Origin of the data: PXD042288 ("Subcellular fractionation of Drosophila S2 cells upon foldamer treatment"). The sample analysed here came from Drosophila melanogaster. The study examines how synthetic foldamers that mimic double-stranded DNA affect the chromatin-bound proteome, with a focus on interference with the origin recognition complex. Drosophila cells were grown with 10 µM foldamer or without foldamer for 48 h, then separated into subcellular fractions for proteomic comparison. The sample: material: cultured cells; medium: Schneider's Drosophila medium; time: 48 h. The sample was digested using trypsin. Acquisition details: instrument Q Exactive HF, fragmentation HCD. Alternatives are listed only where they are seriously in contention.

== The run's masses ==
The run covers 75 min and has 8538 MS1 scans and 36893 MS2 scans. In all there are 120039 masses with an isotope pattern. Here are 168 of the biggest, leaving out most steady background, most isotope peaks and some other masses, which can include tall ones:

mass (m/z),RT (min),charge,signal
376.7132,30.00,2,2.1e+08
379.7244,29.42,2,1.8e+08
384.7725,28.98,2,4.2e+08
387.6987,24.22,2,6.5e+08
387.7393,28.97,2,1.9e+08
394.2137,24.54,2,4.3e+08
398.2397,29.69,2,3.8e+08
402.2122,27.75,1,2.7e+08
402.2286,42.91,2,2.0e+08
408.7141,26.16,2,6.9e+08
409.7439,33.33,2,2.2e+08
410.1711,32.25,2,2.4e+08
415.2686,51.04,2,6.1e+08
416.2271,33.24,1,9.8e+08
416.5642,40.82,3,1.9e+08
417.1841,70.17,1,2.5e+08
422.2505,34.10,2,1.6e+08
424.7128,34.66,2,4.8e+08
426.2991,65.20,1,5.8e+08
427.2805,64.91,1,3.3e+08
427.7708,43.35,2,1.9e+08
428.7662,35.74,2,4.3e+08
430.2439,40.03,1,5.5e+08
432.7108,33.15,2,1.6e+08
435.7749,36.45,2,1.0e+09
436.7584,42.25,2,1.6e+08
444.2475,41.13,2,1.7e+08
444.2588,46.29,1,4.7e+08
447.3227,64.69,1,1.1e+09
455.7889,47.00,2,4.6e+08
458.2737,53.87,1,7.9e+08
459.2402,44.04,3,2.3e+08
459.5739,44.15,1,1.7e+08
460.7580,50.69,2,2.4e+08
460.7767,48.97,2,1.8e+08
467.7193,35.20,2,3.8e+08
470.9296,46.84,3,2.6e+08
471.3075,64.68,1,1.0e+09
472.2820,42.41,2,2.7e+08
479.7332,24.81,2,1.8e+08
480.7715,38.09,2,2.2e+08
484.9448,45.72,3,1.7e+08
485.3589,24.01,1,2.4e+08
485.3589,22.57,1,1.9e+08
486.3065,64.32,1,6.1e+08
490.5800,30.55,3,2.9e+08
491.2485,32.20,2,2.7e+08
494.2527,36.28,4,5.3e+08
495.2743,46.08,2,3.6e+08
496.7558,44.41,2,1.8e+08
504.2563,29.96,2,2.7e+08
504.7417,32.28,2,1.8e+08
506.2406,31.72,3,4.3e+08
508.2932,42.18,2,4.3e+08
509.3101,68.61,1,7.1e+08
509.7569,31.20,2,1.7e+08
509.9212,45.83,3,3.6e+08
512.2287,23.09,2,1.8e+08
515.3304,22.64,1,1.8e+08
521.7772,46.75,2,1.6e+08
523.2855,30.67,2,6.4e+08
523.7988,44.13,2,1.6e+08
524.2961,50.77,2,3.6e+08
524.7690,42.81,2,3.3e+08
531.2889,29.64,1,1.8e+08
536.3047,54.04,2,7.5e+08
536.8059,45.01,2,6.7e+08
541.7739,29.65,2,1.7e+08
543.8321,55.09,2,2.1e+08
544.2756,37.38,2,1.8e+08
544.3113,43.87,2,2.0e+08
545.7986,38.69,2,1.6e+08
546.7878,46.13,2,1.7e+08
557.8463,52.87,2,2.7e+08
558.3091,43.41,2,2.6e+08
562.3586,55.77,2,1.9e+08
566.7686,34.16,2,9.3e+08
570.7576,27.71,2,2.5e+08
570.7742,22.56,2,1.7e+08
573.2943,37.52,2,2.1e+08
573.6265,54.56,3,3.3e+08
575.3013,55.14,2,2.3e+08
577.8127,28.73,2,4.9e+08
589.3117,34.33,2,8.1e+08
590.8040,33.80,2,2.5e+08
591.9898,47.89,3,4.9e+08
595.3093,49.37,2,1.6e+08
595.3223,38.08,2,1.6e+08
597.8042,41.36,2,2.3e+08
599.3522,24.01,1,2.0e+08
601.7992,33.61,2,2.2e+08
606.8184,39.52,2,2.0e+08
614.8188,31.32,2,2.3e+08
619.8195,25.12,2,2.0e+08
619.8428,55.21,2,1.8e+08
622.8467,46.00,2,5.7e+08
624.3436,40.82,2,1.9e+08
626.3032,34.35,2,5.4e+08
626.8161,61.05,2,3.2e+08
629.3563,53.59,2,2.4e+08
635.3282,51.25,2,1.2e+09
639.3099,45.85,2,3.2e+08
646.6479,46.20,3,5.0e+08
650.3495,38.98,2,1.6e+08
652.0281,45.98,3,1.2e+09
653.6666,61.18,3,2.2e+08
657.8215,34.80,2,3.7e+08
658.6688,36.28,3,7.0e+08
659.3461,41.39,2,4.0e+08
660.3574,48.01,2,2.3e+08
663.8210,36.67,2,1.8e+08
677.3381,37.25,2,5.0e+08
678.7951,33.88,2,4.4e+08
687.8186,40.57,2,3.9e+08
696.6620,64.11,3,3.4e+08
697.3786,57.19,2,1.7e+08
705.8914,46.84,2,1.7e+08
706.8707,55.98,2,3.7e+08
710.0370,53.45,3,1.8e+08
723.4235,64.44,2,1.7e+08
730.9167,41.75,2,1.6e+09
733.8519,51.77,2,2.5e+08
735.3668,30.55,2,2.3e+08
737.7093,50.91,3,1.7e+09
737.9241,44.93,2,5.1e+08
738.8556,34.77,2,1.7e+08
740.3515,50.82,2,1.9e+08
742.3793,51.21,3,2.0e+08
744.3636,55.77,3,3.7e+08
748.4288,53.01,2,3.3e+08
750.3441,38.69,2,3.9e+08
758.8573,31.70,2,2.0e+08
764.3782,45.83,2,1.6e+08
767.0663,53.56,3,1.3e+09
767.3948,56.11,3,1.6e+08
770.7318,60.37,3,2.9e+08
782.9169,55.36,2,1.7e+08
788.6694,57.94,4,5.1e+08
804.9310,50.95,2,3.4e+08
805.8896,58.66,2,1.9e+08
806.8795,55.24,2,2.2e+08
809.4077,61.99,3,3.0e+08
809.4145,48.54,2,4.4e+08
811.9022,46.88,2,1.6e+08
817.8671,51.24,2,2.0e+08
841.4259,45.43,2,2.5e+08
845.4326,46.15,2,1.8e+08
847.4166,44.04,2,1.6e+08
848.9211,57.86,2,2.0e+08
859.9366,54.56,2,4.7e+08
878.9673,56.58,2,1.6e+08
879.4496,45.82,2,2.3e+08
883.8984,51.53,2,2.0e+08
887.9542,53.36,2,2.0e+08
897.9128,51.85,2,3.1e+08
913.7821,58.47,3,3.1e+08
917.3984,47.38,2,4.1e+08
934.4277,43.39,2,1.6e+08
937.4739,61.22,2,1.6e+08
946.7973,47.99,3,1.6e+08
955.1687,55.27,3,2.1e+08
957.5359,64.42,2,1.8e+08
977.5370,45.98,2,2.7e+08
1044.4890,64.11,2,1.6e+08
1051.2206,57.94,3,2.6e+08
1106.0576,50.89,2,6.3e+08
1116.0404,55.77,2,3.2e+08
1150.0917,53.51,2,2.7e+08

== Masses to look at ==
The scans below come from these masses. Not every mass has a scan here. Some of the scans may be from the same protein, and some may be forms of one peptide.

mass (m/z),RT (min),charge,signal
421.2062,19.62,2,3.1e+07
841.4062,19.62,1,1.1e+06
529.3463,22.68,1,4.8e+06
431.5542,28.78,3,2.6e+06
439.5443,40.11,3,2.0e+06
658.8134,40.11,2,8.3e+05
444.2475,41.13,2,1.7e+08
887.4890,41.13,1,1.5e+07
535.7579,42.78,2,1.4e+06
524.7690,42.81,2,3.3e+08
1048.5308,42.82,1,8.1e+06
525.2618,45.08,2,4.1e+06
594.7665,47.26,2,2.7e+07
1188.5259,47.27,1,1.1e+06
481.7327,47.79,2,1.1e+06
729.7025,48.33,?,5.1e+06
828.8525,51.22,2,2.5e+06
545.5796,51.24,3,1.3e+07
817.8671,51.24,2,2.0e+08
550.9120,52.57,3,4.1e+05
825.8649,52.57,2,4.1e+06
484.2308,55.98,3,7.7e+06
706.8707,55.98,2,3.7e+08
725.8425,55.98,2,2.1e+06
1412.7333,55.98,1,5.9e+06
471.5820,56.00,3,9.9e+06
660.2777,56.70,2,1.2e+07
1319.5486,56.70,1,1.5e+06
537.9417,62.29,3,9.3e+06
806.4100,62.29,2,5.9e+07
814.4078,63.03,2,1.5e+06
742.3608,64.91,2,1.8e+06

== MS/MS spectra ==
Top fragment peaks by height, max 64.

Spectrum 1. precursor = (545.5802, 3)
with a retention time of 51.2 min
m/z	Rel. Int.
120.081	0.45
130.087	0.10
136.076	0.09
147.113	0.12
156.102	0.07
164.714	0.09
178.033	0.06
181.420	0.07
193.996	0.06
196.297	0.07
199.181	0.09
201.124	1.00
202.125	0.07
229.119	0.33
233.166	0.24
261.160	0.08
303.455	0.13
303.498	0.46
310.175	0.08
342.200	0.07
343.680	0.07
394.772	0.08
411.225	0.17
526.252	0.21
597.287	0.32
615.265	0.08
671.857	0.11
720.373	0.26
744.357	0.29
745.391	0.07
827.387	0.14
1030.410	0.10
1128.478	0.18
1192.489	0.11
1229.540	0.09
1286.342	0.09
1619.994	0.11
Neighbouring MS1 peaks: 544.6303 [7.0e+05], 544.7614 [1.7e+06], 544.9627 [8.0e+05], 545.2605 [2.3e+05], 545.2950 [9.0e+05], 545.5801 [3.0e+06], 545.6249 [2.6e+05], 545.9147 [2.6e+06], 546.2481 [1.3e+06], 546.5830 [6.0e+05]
Ranked matches: {"DIITGDEM[+15.9949]FADTYK": "near certain"}
Interpreted peaks: a2 (201.124), imm. F (120.081), b2 (229.119), y5 (597.287), y6 (744.357), y4 (526.252), y3 (411.225), y1 (147.113), y10 (1192.489), y1-NH3 (130.087), y11-CH4SO (1229.540), imm. Y (136.076), y2 (310.175), a2 iso1 (202.125), b3 (342.200)

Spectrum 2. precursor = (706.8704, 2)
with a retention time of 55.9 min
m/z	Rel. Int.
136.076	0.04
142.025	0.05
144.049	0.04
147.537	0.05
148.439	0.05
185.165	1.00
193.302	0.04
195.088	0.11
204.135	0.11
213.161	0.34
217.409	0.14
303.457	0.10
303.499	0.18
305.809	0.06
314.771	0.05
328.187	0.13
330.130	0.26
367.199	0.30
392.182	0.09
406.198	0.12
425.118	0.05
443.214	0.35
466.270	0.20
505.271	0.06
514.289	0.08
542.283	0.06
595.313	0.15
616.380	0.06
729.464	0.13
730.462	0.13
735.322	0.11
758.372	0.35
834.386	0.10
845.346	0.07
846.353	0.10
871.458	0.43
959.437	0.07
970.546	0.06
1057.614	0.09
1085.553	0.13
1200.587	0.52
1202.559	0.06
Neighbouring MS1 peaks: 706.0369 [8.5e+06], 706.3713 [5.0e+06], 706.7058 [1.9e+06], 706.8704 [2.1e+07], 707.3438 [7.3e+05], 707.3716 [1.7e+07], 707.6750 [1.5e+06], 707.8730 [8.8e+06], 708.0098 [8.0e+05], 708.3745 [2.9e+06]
Ranked matches: {"LVDDVIYEVYGK": "near certain"}
Interpreted peaks: a2 (185.165), y10 (1200.587), y7 (871.458), b4 (443.214), y6 (758.372), b2 (213.161), y3 (367.199), int VDD (330.130), y4 (466.270), y5 (595.313), b3 (328.187), y9 (1085.553), int IYE (406.198), y2 (204.135), int YEV (392.182), a5 (514.289), int VIYE (505.271), b5 (542.283), imm. Y (136.076)

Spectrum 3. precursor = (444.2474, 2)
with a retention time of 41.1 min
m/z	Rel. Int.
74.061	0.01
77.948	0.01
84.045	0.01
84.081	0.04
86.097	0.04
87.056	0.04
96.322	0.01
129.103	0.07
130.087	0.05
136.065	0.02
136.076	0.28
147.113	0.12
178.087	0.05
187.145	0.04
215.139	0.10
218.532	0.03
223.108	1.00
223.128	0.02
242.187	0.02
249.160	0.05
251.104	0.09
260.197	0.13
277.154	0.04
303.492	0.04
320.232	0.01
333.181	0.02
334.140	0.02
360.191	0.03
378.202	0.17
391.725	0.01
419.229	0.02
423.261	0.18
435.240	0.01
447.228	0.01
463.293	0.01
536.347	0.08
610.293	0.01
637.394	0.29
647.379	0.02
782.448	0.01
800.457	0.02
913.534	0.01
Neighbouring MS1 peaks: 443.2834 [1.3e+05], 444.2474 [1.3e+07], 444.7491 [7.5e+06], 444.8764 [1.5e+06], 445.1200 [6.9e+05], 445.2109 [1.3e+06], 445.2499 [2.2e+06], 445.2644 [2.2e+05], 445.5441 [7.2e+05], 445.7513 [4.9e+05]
Ranked matches: {"SYTLYLK": "near certain"}
Interpreted peaks: a2 (223.108), y5 (637.394), imm. Y (136.076), y3 (423.261), int YTL (378.202), y2 (260.197), y1 (147.113), int TL (215.139), b2 (251.104), y4 (536.347), y1-H2O (129.103), y1-NH3 (130.087), int LY-CO (249.160), int TL-CO (187.145), imm. L/I (86.097), int LY (277.154), imm. K-NH3 (84.081), int YTL-H2O (360.191), y6 (800.457), y2-H2O (242.187), b3-H2O (334.140), y6-H2O (782.448), precursor-H2O++ (435.240), y6-H2O++ (391.725), b5-H2O (610.293), b4-H2O (447.228), imm. T (74.061)

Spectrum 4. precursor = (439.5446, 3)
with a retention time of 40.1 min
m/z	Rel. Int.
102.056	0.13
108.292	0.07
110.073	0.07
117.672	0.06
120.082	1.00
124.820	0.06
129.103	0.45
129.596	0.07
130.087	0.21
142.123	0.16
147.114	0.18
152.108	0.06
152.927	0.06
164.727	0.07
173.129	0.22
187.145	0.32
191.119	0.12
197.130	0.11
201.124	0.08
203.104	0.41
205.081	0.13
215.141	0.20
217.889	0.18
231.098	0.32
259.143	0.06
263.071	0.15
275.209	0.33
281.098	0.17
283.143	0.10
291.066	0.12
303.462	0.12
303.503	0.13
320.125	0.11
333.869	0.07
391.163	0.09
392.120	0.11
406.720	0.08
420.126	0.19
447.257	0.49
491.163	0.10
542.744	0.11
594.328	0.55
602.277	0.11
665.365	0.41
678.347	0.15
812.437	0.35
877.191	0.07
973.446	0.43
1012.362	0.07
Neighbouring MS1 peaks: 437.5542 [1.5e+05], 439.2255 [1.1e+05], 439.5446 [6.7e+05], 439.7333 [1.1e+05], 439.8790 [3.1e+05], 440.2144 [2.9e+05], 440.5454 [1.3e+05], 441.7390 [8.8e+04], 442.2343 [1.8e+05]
Ranked matches: {"LTEC[+58.0055]FAFGDKK": "very likely"}
Interpreted peaks: imm. F (120.082), y5 (594.328), y4 (447.257), y1-H2O (129.103), y8 (973.446), int TE-CO (203.104), y6 (665.365), y7 (812.437), y2 (275.209), a2 (187.145), int TE (231.098), y1-NH3 (130.087), b2 (215.141), y1 (147.114), int EC[+58.0055]-CO (263.071), imm. E (102.056), int EC[+58.0055] (291.066), y9-H2O++ (542.744), b2-H2O (197.130), int FGD (320.125), y10++ (602.277), int AFGD (391.163), y7++ (406.720), y2-NH3++ (129.596)

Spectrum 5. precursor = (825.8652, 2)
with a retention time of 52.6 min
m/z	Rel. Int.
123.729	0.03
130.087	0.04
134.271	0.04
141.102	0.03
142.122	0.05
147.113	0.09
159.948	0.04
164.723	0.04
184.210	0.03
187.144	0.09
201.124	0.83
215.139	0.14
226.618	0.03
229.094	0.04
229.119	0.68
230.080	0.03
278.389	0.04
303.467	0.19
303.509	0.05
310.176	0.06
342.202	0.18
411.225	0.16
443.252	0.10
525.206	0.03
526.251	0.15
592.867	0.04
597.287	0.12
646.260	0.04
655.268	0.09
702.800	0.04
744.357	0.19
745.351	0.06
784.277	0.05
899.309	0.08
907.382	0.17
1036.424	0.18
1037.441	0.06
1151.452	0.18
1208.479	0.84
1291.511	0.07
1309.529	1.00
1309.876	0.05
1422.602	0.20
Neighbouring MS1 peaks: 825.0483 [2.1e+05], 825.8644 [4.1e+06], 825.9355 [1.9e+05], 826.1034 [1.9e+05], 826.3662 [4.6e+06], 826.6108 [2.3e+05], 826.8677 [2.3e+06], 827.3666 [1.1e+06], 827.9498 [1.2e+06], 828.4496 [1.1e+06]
Relative to scan 1, the neutral mass is about 16.00 Da heavier. The peaks in common include that scan's b2, b3, y1, y2, y3, y4, y5 and y6. Shifted by that mass: that scan's y10 to 1208.479.
Ranked matches: {"DIITGDEM[+31.9898]FADTYK": "very likely"}
Interpreted peaks: y11 (1309.529), y10 (1208.479), a2 (201.124), b2 (229.119), y12 (1422.602), y6 (744.357), y9 (1151.452), b3 (342.202), y8 (1036.424), b8 (907.382), y3 (411.225), y4 (526.251), int IT (215.139), y5 (597.287), b4 (443.252), y1 (147.113), y11++ (655.268), int IT-CO (187.144), y11-H2O (1291.511), y2 (310.176), y1-NH3 (130.087), y12-H2O++ (702.800), y11-H2O++ (646.260)

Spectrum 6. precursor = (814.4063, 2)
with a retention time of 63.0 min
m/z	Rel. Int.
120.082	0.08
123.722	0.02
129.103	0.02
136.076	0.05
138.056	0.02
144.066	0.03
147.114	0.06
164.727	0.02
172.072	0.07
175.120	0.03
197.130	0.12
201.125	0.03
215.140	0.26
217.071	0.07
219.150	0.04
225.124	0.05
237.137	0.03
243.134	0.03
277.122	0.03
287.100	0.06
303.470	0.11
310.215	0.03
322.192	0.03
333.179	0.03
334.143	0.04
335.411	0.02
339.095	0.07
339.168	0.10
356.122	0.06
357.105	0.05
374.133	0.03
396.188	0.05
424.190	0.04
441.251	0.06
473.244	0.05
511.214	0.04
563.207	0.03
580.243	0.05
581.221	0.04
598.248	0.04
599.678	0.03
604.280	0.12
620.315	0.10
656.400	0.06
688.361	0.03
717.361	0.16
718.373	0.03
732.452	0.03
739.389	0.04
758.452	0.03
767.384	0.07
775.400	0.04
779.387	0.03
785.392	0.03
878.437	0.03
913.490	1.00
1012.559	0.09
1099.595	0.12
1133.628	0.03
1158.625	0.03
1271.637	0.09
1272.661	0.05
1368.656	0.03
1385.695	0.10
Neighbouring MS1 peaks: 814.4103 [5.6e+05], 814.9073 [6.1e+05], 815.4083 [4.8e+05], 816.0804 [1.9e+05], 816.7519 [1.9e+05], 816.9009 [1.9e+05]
Ranked matches: {"EINGDSVPVLM[+31.9898]FFK": "very likely"}
Interpreted peaks: y7 (913.490), a2 (215.140), y5 (717.361), int VP (197.130), y9 (1099.595), y4 (604.280), y12 (1385.695), int PVLM[+31.9898]F (620.315), b3-H2O (339.168), y8 (1012.559), y11 (1271.637), imm. F (120.082), int PVLM[+31.9898]FF (767.384), int NG (172.072), int NGD (287.100), y3 (441.251), y1 (147.114), b2-H2O (225.124), b4-H2O (396.188), int PVLM[+31.9898] (473.244), int LM[+31.9898]F (424.190), b6-H2O (598.248), b5-H2O (511.214), y12-NH3 (1368.656), int LM[+31.9898] (277.122), int NGDS (374.133), b2 (243.134), int PVL (310.215), y1-H2O (129.103)

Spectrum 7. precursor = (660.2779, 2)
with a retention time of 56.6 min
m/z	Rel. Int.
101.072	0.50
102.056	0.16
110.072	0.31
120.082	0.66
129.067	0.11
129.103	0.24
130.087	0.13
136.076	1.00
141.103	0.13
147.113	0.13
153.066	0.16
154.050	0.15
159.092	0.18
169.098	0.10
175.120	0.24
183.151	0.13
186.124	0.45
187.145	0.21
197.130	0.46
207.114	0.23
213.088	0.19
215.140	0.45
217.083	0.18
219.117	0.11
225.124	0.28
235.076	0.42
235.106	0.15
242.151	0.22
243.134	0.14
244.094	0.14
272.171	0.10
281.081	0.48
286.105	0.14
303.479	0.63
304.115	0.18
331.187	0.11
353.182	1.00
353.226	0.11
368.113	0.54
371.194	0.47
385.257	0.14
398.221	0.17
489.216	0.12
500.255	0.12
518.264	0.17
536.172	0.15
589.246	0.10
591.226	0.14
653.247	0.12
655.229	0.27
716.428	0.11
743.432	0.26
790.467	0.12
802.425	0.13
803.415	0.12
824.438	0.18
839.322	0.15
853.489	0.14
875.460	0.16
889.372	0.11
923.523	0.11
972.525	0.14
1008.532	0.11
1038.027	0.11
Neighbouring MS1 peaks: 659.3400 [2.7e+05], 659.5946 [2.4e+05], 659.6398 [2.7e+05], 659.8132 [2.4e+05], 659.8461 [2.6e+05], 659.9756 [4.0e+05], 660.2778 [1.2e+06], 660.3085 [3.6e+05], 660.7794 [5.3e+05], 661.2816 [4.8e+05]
Ranked matches: {"ELQFFTGESM[+15.9949]D": "near certain"}
Interpreted peaks: b3-H2O (353.182), imm. F (120.082), y3 (368.113), imm. Q (101.072), y2 (281.081), b3 (371.194), a2 (215.140), b2-H2O (225.124), y6 (655.229), y2-CH4SO (217.083), y3-CH4SO (304.115), b4 (518.264), a1 (102.056), y5-H2O (536.172), b2 (243.134), y6-CH4SO (591.226), b4-H2O (500.255)

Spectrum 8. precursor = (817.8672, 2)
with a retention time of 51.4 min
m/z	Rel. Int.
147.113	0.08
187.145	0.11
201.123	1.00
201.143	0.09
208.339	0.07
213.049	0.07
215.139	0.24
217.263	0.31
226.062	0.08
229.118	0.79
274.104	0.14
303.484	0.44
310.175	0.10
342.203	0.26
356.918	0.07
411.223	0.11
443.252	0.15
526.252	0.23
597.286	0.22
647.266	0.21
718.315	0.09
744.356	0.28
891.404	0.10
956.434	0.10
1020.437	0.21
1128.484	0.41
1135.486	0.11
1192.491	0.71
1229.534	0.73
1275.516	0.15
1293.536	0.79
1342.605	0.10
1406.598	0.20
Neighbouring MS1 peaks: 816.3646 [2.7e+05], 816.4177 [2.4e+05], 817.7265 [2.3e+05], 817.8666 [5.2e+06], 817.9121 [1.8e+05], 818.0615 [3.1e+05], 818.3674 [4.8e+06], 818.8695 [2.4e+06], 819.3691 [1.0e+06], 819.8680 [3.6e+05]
The same neutral mass as scan 1, in a different charge state and at about the same time. Shared peaks include that scan's b2, b3, y1, y2, y3, y4, y5 and y10.
Ranked matches: {"DIITGDEM[+15.9949]FADTYK": "near certain"}
Interpreted peaks: a2 (201.123), y11 (1293.536), b2 (229.118), y11-CH4SO (1229.534), y10 (1192.491), y10-CH4SO (1128.484), b7 (744.356), b3 (342.203), int IT (215.139), y4 (526.252), y5 (597.286), y11++ (647.266), y8 (1020.437), y12 (1406.598), y11-H2O (1275.516), b4 (443.252), int TGD (274.104), int IT-CO (187.145), y3 (411.223), y7 (891.404), y8-CH4SO (956.434), y2 (310.175), y1 (147.113)

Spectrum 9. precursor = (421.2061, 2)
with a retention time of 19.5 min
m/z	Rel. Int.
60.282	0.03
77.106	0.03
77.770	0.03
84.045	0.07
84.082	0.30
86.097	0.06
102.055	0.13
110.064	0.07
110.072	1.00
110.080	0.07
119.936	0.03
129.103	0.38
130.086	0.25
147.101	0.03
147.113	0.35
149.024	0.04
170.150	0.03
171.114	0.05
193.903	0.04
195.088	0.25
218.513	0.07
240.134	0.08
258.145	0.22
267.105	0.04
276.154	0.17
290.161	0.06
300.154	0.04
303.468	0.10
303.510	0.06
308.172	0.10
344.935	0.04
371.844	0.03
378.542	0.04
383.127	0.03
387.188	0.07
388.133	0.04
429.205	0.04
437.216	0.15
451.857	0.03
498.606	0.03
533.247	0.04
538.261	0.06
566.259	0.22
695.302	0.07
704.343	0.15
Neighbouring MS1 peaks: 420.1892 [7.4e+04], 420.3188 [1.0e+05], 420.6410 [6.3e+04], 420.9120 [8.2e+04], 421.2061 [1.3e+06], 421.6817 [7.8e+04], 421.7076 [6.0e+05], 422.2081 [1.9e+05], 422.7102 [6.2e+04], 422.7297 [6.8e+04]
Ranked matches: {"HGLEEEK": "near certain"}
Interpreted peaks: imm. H (110.072), y1-H2O (129.103), y1 (147.113), imm. K-NH3 (84.082), y1-NH3 (130.086), b2 (195.088), b5 (566.259), y2-H2O (258.145), y2 (276.154), b4 (437.216), y6 (704.343), imm. E (102.055), b3 (308.172), imm. E-H2O (84.045), y3-H2O (387.188), b6 (695.302), b3-H2O (290.161), imm. L/I (86.097), a5 (538.261), int GL (171.114), int EEE (388.133), int GLE (300.154)

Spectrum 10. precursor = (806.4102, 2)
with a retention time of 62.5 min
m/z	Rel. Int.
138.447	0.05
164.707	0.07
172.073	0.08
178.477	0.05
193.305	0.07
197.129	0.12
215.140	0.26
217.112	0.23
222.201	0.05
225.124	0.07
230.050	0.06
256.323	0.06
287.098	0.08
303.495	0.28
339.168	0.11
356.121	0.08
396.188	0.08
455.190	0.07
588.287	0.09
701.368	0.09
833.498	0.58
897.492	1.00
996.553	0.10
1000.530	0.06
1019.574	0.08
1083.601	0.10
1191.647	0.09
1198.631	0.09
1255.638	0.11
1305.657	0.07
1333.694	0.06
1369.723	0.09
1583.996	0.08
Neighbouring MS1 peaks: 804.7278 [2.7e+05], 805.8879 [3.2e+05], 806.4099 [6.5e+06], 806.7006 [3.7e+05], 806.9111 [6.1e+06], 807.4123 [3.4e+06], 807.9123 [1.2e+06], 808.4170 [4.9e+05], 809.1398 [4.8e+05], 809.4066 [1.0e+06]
Compared with scan 6, this peptide measures about 15.99 Da lighter. Shifted by that mass: that scan's y4 to 588.287, y5 to 701.368, y7 to 897.492, y8 to 996.553, y9 to 1083.601.
Ranked matches: {"EINGDSVPVLM[+15.9949]FFK": "near certain"}
Interpreted peaks: y7 (897.492), y7-CH4SO (833.498), a2 (215.140), int VP (197.129), b3-H2O (339.168), y11 (1255.638), y8 (996.553), y9 (1083.601), y11-CH4SO (1191.647), y4 (588.287), y10 (1198.631), y5 (701.368), int NG (172.073), b4-H2O (396.188), int NGD (287.098), b2-H2O (225.124)

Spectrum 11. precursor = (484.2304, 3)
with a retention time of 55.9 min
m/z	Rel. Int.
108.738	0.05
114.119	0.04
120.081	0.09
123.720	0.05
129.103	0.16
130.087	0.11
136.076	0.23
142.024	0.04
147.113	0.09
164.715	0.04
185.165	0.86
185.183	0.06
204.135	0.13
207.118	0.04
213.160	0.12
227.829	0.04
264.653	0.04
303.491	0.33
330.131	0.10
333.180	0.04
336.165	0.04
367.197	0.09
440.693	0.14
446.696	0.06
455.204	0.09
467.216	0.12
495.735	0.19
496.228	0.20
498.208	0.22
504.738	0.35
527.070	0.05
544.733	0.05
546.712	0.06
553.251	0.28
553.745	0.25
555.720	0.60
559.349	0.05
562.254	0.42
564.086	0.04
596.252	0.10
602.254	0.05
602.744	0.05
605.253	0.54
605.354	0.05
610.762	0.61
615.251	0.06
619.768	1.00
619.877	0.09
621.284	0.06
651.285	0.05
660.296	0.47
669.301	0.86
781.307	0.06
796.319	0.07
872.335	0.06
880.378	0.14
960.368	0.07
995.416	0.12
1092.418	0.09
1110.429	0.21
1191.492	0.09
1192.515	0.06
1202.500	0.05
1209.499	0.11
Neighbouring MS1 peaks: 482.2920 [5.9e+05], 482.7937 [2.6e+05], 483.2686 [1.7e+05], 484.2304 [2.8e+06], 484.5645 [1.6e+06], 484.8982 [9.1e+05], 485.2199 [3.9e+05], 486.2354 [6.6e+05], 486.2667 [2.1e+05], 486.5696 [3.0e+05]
Relative to scan 2, this peptide measures about 37.94 Da heavier. The peaks in common include that scan's b2, y2 and y3. Shifted by that mass: that scan's y6 to 796.319.
Ranked matches: {"LVDDVIYEVYGK and a calcium ion in place of two protons (+37.947 Da), position not fixed by the fragments": "very likely"}
Interpreted peaks: y10++ (619.768), y11++ (669.301), a2 (185.165), y10-H2O++ (610.762), y11-H2O++ (660.296), y9++ (562.254), y8++ (504.738), y9-H2O++ (553.251), y9-NH3++ (553.745), imm. Y (136.076), y8-NH3++ (496.228), y8-H2O++ (495.735), y1-H2O (129.103), y2 (204.135), b2 (213.160), y1-NH3 (130.087), int VDD (330.131), y3 (367.197), y7++ (455.204), y1 (147.113), y6 (796.319), y5-H2O (615.251), y7-NH3++ (446.696)

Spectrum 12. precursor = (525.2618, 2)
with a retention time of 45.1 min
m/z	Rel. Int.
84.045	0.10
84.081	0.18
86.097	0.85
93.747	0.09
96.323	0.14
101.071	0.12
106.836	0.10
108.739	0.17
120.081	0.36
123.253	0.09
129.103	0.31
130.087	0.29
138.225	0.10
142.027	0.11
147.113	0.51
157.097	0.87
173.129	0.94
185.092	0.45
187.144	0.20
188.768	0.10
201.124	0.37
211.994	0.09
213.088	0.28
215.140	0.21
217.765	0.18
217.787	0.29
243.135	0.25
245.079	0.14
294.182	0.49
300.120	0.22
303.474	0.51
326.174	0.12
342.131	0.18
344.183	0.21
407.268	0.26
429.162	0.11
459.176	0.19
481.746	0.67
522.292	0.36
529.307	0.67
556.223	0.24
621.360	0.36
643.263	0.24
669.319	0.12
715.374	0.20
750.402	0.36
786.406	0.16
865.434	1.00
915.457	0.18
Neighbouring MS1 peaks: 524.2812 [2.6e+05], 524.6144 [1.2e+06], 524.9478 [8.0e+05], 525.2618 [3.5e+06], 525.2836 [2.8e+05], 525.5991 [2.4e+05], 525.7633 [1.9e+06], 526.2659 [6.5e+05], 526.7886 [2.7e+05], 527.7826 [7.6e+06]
Ranked matches: {"SPDQ[+0.9840]VDIFK": "near certain"}
Interpreted peaks: y7 (865.434), a2 (157.097), imm. L/I (86.097), y8++ (481.746), y1 (147.113), y2 (294.182), b2 (185.092), imm. F (120.081), y4 (522.292), y6 (750.402), y5 (621.360), y1-H2O (129.103), y1-NH3 (130.087), int PD (213.088), y3 (407.268), int PDQ[+0.9840]VD (556.223), b6 (643.263), b3 (300.120), int DQ[+0.9840]VD (459.176), imm. K-NH3 (84.081), int PDQ[+0.9840] (342.131), int DQ[+0.9840] (245.079), b4 (429.162)

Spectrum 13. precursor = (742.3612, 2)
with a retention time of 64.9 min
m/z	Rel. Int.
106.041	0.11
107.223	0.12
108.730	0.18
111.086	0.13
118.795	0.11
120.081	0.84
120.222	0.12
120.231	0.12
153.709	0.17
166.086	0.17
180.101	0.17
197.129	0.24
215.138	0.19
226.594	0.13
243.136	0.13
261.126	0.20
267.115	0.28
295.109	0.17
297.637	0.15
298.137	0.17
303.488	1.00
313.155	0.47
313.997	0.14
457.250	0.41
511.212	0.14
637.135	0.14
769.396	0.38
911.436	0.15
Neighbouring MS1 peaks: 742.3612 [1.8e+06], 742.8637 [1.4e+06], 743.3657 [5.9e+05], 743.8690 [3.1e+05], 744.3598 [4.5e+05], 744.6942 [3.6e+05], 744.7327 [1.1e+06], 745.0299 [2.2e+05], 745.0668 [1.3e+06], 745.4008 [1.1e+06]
Ranked matches: {"EINGDSVPVLM[+15.9949]FF": "very likely"}
Interpreted peaks: imm. F (120.081), y2 (313.155), int PVLM[+15.9949] (457.250), y6 (769.396), a2 (215.138), y1 (166.086), b5-H2O (511.212), b2 (243.136)

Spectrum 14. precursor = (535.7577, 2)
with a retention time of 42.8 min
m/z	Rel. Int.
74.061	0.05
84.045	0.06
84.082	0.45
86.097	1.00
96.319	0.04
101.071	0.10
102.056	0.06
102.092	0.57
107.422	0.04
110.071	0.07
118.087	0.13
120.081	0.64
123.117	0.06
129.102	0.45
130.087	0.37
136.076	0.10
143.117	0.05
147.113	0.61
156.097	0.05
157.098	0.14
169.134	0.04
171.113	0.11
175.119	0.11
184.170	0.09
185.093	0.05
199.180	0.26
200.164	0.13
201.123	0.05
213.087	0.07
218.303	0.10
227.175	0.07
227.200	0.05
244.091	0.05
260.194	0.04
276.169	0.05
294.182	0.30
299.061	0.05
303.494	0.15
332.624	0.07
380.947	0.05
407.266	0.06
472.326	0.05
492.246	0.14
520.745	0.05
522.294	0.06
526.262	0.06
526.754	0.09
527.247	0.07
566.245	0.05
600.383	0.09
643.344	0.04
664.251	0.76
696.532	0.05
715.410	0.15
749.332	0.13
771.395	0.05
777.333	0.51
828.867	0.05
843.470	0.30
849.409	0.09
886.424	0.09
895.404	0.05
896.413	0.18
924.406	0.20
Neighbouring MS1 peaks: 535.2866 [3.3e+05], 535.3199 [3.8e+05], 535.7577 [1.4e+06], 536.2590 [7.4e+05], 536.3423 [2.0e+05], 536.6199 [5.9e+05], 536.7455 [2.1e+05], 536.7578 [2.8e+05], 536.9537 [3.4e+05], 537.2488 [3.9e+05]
Against scan 12, the neutral mass is about 20.99 Da heavier. The peaks in common include scan 12's b2, y1, y2 and y3. Shifted by that mass, divided by the ion's charge: that scan's b6 to 664.251, y6 to 771.395, y7 to 886.424, y8++ to 492.246.
Ranked matches: {"SPDQVDIFK with a sodium ion in place of a proton (+21.982 Da) (unlocalised)": "very likely"}
Interpreted peaks: imm. L/I (86.097), b6 (664.251), imm. F (120.081), y1 (147.113), b7 (777.333), y1-H2O (129.102), imm. K-NH3 (84.082), y1-NH3 (130.087), y2 (294.182), b8 (924.406), a8 (896.413), a2 (157.098), y8++ (492.246), imm. Q (101.071), precursor-H2O++ (526.754), y7 (886.424), int PD (213.087), b5 (527.247), imm. Q-NH3 (84.045), y4-H2O (526.262), y3 (407.266), y2-H2O (276.169), y6 (771.395), b2 (185.093), int DQ (244.091), y5 (643.344)

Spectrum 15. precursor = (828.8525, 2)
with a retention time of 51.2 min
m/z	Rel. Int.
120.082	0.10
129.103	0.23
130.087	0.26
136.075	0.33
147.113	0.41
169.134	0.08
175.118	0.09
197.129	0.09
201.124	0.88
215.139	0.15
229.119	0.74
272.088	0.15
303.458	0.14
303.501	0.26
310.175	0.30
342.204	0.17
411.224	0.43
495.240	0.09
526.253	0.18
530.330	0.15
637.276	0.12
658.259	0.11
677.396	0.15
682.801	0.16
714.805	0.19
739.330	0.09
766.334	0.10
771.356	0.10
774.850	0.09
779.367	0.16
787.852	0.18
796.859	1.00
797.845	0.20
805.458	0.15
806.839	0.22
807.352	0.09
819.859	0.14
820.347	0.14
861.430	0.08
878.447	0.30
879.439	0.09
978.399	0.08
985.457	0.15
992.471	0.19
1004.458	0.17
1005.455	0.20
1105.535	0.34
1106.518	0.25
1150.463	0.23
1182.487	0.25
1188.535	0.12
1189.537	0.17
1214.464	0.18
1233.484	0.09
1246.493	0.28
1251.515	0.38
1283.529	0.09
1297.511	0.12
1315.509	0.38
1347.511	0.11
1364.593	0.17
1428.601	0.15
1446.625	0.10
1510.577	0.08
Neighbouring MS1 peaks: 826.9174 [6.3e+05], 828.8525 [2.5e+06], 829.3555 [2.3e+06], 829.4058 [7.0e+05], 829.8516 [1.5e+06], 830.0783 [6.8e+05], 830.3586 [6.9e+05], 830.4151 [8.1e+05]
Relative to scan 5, this peptide measures about 5.97 Da heavier. Shared peaks include scan 5's b2, b3, y1, y2, y3 and y4. Moved by the same mass, divided by the ion's charge: that scan's y10 to 1214.464, y11 to 1315.509, y11++ to 658.259, y12 to 1428.601.
Ranked matches: {"DIITGDEMFADTYK + a potassium ion in place of a proton (+37.956 Da) (site open)": "very likely"}
Interpreted peaks: a2 (201.124), b2 (229.119), y3 (411.224), y1 (147.113), y11 (1315.509), imm. Y (136.075), y2 (310.175), b11 (1246.493), y1-NH3 (130.087), y1-H2O (129.103), y8 iso1 (1005.455), y12++ (714.805), y4 (526.253), y10 (1214.464), b3 (342.204), y8 (1004.458), int IT (215.139), y12 (1428.601), precursor-NH3++ (820.347), precursor-H2O++ (819.859), y11-H2O (1297.511), y11++ (658.259), b12 (1347.511), imm. F (120.082), int IT-H2O (197.129), b13 (1510.577)

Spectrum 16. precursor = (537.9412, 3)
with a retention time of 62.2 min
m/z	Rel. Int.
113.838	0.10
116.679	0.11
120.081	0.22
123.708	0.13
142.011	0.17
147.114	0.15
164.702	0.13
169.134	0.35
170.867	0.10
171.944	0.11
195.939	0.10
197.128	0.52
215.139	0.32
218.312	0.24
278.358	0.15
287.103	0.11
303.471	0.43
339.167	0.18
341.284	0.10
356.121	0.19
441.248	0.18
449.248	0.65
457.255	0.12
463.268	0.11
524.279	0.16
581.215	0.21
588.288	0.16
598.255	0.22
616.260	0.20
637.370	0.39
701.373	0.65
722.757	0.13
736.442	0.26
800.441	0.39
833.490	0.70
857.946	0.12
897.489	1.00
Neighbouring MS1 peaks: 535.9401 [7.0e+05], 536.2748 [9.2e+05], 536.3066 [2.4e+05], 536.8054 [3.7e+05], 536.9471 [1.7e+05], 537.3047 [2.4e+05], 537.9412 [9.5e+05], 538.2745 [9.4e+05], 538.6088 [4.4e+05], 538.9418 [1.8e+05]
Same neutral mass as scan 10, at another charge and at about the same time. The peaks in common include that scan's y4, y5 and y7.
Ranked matches: {"EINGDSVPVLM[+15.9949]FFK": "near certain"}
Interpreted peaks: y7 (897.489), y7-CH4SO (833.490), y7++ (449.248), y5 (701.373), int VP (197.128), y6 (800.441), y5-CH4SO (637.370), int VP-CO (169.134), a2 (215.139), y6-CH4SO (736.442), imm. F (120.081), b6-H2O (598.255), b6 (616.260), y3 (441.248), b3-H2O (339.167), y4 (588.288), y1 (147.114)

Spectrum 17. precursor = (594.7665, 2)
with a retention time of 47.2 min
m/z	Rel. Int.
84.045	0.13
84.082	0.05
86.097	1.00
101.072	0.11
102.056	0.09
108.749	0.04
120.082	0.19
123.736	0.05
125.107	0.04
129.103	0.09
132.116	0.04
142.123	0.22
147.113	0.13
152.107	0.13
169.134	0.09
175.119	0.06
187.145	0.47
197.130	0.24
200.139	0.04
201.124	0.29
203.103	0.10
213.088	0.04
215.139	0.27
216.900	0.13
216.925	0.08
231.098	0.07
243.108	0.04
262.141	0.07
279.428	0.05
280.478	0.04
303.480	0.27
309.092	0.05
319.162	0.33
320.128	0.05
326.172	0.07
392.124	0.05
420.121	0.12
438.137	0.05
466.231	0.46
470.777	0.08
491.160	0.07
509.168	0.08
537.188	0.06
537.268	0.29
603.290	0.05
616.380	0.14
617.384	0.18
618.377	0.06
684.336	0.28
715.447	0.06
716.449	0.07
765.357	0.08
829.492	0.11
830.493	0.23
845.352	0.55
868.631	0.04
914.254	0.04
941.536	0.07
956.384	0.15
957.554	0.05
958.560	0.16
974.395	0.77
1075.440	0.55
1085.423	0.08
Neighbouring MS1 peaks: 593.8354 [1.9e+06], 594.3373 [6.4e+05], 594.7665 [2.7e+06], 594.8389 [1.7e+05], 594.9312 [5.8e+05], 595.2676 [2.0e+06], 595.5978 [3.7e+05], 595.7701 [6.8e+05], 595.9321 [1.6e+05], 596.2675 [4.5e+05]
Relative to scan 4, this peptide measures about 128.09 Da lighter. The peaks in common include scan 4's b2 and y1. Shifted by that mass: that scan's y4 to 319.162 (y3 here), y5 to 466.231 (y4 here), y6 to 537.268 (y5 here), y7 to 684.336 (y6 here), y8 to 845.352 (y7 here).
Ranked matches: {"LTEC[+58.0055]FAFGDK": "very likely"}
Interpreted peaks: imm. L/I (86.097), y8 (974.395), y7 (845.352), y9 (1075.440), a2 (187.145), y4 (466.231), y3 (319.162), y5 (537.268), y6 (684.336), b2 (215.139), b2-H2O (197.130), imm. F (120.082), y8-H2O (956.384), imm. E-H2O (84.045), y1 (147.113), int EC[+58.0055]F-H2O (420.121), int TE-CO (203.103), y1-H2O (129.103), imm. E (102.056), int EC[+58.0055]FA (509.168), int TE (231.098), y2 (262.141), b3-H2O (326.172), int EC[+58.0055]F (438.137), int C[+58.0055]F (309.092), int FGD (320.128), imm. K-NH3 (84.082), int TE-H2O (213.088)
Probably mixed in: DLQNVNITLR (2+, m/z 593.33): y1 (175.119), y5 (616.380), y6 (715.447), y7 (829.492), y8 (957.554)

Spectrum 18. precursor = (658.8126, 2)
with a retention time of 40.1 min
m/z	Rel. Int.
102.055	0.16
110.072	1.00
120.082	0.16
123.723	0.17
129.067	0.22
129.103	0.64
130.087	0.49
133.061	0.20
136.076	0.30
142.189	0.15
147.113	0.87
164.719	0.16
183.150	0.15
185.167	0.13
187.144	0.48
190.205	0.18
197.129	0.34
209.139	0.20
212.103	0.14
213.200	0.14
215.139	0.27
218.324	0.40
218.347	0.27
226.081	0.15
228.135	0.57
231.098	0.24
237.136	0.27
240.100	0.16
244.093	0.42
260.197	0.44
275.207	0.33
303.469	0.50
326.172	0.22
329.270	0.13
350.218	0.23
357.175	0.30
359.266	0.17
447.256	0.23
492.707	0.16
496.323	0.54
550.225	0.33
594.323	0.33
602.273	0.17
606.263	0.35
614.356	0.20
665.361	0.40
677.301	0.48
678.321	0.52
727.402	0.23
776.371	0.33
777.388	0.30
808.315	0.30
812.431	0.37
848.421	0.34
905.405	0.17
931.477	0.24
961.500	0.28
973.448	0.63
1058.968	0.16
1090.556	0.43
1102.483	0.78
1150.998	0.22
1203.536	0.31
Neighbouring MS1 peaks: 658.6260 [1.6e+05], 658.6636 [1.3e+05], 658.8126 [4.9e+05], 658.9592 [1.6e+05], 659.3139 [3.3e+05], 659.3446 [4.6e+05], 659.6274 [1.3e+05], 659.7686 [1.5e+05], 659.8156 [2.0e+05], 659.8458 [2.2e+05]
The same neutral mass as scan 4, at another charge and at about the same time. The peaks in common include that scan's y1, y2, y4, y5, y6, y7, y8 and y10++.
Ranked matches: {"LTEC[+58.0055]FAFGDKK": "very likely"}
Interpreted peaks: y1 (147.113), y9 (1102.483), y1-H2O (129.103), y8 (973.448), y1-NH3 (130.087), a2 (187.144), y6 (665.361), y7 (812.431), b2-H2O (197.129), y5 (594.323), y2 (275.207), y10 (1203.536), b2 (215.139), y4 (447.256), b3-H2O (326.172), y10++ (602.273), imm. E (102.055), imm. F (120.082)
Probably mixed in: VQELAVGYPEGR (2+, m/z 659.35): b2 (228.135), b3 (357.175), y6 (678.321), y7 (777.388), y8 (848.421), y10 (1090.556)

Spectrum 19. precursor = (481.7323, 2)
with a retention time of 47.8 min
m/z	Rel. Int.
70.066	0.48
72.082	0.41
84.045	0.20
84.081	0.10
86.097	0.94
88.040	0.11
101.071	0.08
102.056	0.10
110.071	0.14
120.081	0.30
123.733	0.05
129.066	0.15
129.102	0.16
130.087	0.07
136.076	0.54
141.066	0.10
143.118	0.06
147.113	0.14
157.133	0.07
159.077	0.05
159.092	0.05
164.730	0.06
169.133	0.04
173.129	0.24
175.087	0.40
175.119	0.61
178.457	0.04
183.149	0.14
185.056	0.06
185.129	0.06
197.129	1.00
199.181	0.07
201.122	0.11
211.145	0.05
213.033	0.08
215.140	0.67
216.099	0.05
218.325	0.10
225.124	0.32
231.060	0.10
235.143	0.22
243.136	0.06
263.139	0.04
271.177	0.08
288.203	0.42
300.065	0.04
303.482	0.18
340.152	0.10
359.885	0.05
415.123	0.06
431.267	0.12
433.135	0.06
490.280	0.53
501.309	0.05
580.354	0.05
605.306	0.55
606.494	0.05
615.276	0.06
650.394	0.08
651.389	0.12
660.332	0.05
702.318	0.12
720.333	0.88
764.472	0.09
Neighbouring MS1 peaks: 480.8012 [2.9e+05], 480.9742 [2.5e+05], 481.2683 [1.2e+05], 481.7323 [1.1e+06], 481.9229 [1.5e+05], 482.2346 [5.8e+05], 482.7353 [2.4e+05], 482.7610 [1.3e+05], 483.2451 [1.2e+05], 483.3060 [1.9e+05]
Ranked matches: unassigned

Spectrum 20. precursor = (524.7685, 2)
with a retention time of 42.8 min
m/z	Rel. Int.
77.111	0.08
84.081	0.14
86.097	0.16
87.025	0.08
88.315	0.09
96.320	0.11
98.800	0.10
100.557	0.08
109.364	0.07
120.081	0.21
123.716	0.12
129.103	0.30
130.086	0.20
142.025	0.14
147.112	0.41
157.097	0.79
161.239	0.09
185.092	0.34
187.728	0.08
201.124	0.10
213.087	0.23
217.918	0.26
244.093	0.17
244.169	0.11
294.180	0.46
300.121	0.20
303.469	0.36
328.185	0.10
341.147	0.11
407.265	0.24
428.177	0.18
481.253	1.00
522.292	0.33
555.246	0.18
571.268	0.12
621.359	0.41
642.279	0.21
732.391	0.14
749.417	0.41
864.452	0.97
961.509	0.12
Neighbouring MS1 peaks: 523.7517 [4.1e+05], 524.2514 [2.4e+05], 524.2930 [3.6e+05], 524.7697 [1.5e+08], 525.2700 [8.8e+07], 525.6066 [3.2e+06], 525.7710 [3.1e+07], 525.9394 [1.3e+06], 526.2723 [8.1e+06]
Relative to scan 12, the neutral mass is about 0.99 Da lighter. Shared peaks include that scan's b2, b3, y1, y2, y3, y4 and y5. Moved by the same mass, divided by the ion's charge: scan 12's b4 to 428.177, b6 to 642.279, y6 to 749.417, y7 to 864.452, y8++ to 481.253.
Ranked matches: {"SPDQVDIFK": "near certain"}
Interpreted peaks: y8++ (481.253), y7 (864.452), a2 (157.097), y2 (294.180), y5 (621.359), y1 (147.112), y6 (749.417), b2 (185.092), y4 (522.292), y1-H2O (129.103), y3 (407.265), int PD (213.087), b6 (642.279), imm. F (120.081), b3 (300.121), y1-NH3 (130.086), b4 (428.177), int DQ (244.093), imm. L/I (86.097), y6-NH3 (732.391), imm. K-NH3 (84.081), y8 (961.509), int PDQ (341.147), int VDI (328.185)

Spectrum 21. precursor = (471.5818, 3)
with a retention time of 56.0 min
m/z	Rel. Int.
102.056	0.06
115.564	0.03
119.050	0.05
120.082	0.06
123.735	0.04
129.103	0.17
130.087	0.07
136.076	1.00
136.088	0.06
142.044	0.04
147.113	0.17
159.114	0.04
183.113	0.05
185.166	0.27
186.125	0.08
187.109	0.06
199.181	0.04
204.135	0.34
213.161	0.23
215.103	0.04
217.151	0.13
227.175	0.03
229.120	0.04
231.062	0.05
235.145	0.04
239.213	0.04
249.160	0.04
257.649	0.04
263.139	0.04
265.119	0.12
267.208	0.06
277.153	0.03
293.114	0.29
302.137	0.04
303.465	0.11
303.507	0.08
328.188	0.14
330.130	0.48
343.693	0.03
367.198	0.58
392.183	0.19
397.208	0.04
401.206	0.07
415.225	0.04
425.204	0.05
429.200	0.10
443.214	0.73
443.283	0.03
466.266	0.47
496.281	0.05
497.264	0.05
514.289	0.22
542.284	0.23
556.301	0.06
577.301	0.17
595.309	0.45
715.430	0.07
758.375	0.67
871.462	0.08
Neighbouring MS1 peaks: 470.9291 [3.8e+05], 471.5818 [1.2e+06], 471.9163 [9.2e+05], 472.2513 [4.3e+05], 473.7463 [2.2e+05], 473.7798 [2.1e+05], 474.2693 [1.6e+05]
Same neutral mass as scan 2, at another charge and at about the same time. The peaks in common include that scan's b4, b5, y2, y3, y4, y5, y6 and y7.
Ranked matches: {"LVDDVIYEVYGK": "near certain"}
Interpreted peaks: imm. Y (136.076), b4 (443.214), y6 (758.375), y3 (367.198), int VDD (330.130), y4 (466.266), y5 (595.309), y2 (204.135), int YE (293.114), a2 (185.166), b2 (213.161), b5 (542.284), a5 (514.289), int YEV (392.183), y1 (147.113), y5-H2O (577.301), y1-H2O (129.103), b3 (328.188), int YE-CO (265.119), int VDDV (429.200), y2-H2O (186.125), y7 (871.462), y1-NH3 (130.087), imm. E (102.056), y2-NH3 (187.109), int DD (231.062), b4-H2O (425.204), int IY-CO (249.160), int VY-CO (235.145), int EV (229.120), int VD (215.103), int VY (263.139), int IY (277.153)

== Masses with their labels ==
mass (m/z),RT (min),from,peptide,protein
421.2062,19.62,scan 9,HGLEEEK,Tctp
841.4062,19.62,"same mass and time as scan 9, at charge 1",HGLEEEK,Tctp
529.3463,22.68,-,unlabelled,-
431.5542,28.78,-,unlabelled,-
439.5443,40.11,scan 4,LTEC[+58.0055]FAFGDKK,Tctp
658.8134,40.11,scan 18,LTEC[+58.0055]FAFGDKK,Tctp
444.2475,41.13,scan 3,SYTLYLK,Tctp
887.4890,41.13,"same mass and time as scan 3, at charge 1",SYTLYLK,Tctp
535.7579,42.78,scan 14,"SPDQVDIFK, carrying a sodium ion in place of a proton (+21.982 Da) at an undetermined site",Tctp
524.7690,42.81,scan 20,SPDQVDIFK,Tctp
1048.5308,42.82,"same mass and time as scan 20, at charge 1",SPDQVDIFK,Tctp
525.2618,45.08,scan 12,SPDQ[+0.9840]VDIFK,Tctp
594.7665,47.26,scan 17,LTEC[+58.0055]FAFGDK,Tctp
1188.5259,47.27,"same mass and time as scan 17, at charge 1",LTEC[+58.0055]FAFGDK,Tctp
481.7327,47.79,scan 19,unlabelled,-
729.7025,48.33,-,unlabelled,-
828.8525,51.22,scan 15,"DIITGDEMFADTYK and a potassium ion in place of a proton (+37.956 Da), position not fixed by the fragments",Tctp
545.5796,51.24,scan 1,DIITGDEM[+15.9949]FADTYK,Tctp
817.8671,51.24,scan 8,DIITGDEM[+15.9949]FADTYK,Tctp
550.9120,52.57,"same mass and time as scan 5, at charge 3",DIITGDEM[+31.9898]FADTYK,Tctp
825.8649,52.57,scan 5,DIITGDEM[+31.9898]FADTYK,Tctp
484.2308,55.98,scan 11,"LVDDVIYEVYGK and a calcium ion in place of two protons (+37.947 Da), position not fixed by the fragments",Tctp
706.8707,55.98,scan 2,LVDDVIYEVYGK,Tctp
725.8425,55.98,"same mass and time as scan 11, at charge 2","LVDDVIYEVYGK, carrying a calcium ion in place of two protons (+37.947 Da) at an undetermined site",Tctp
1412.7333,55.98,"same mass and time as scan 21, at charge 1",LVDDVIYEVYGK,Tctp
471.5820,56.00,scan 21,LVDDVIYEVYGK,Tctp
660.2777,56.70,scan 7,ELQFFTGESM[+15.9949]D,Tctp
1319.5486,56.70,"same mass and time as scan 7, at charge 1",ELQFFTGESM[+15.9949]D,Tctp
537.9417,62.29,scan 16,EINGDSVPVLM[+15.9949]FFK,Tctp
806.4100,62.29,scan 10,EINGDSVPVLM[+15.9949]FFK,Tctp
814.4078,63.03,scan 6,EINGDSVPVLM[+31.9898]FFK,Tctp
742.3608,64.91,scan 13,EINGDSVPVLM[+15.9949]FF,Tctp

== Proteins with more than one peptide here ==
- Scans 1, 2, 3, 4, 5, 6, 7, 8, 9, 10, 11, 12, 13, 14, 15, 16, 17, 18, 20 and 21: 10 peptides of Translationally-controlled tumor protein homolog (Tctp, Q9VGS2). These scans cover residues 6-19, 22-33, 74-91, 105-113, 129-139 and 151-171 of its 172 residues.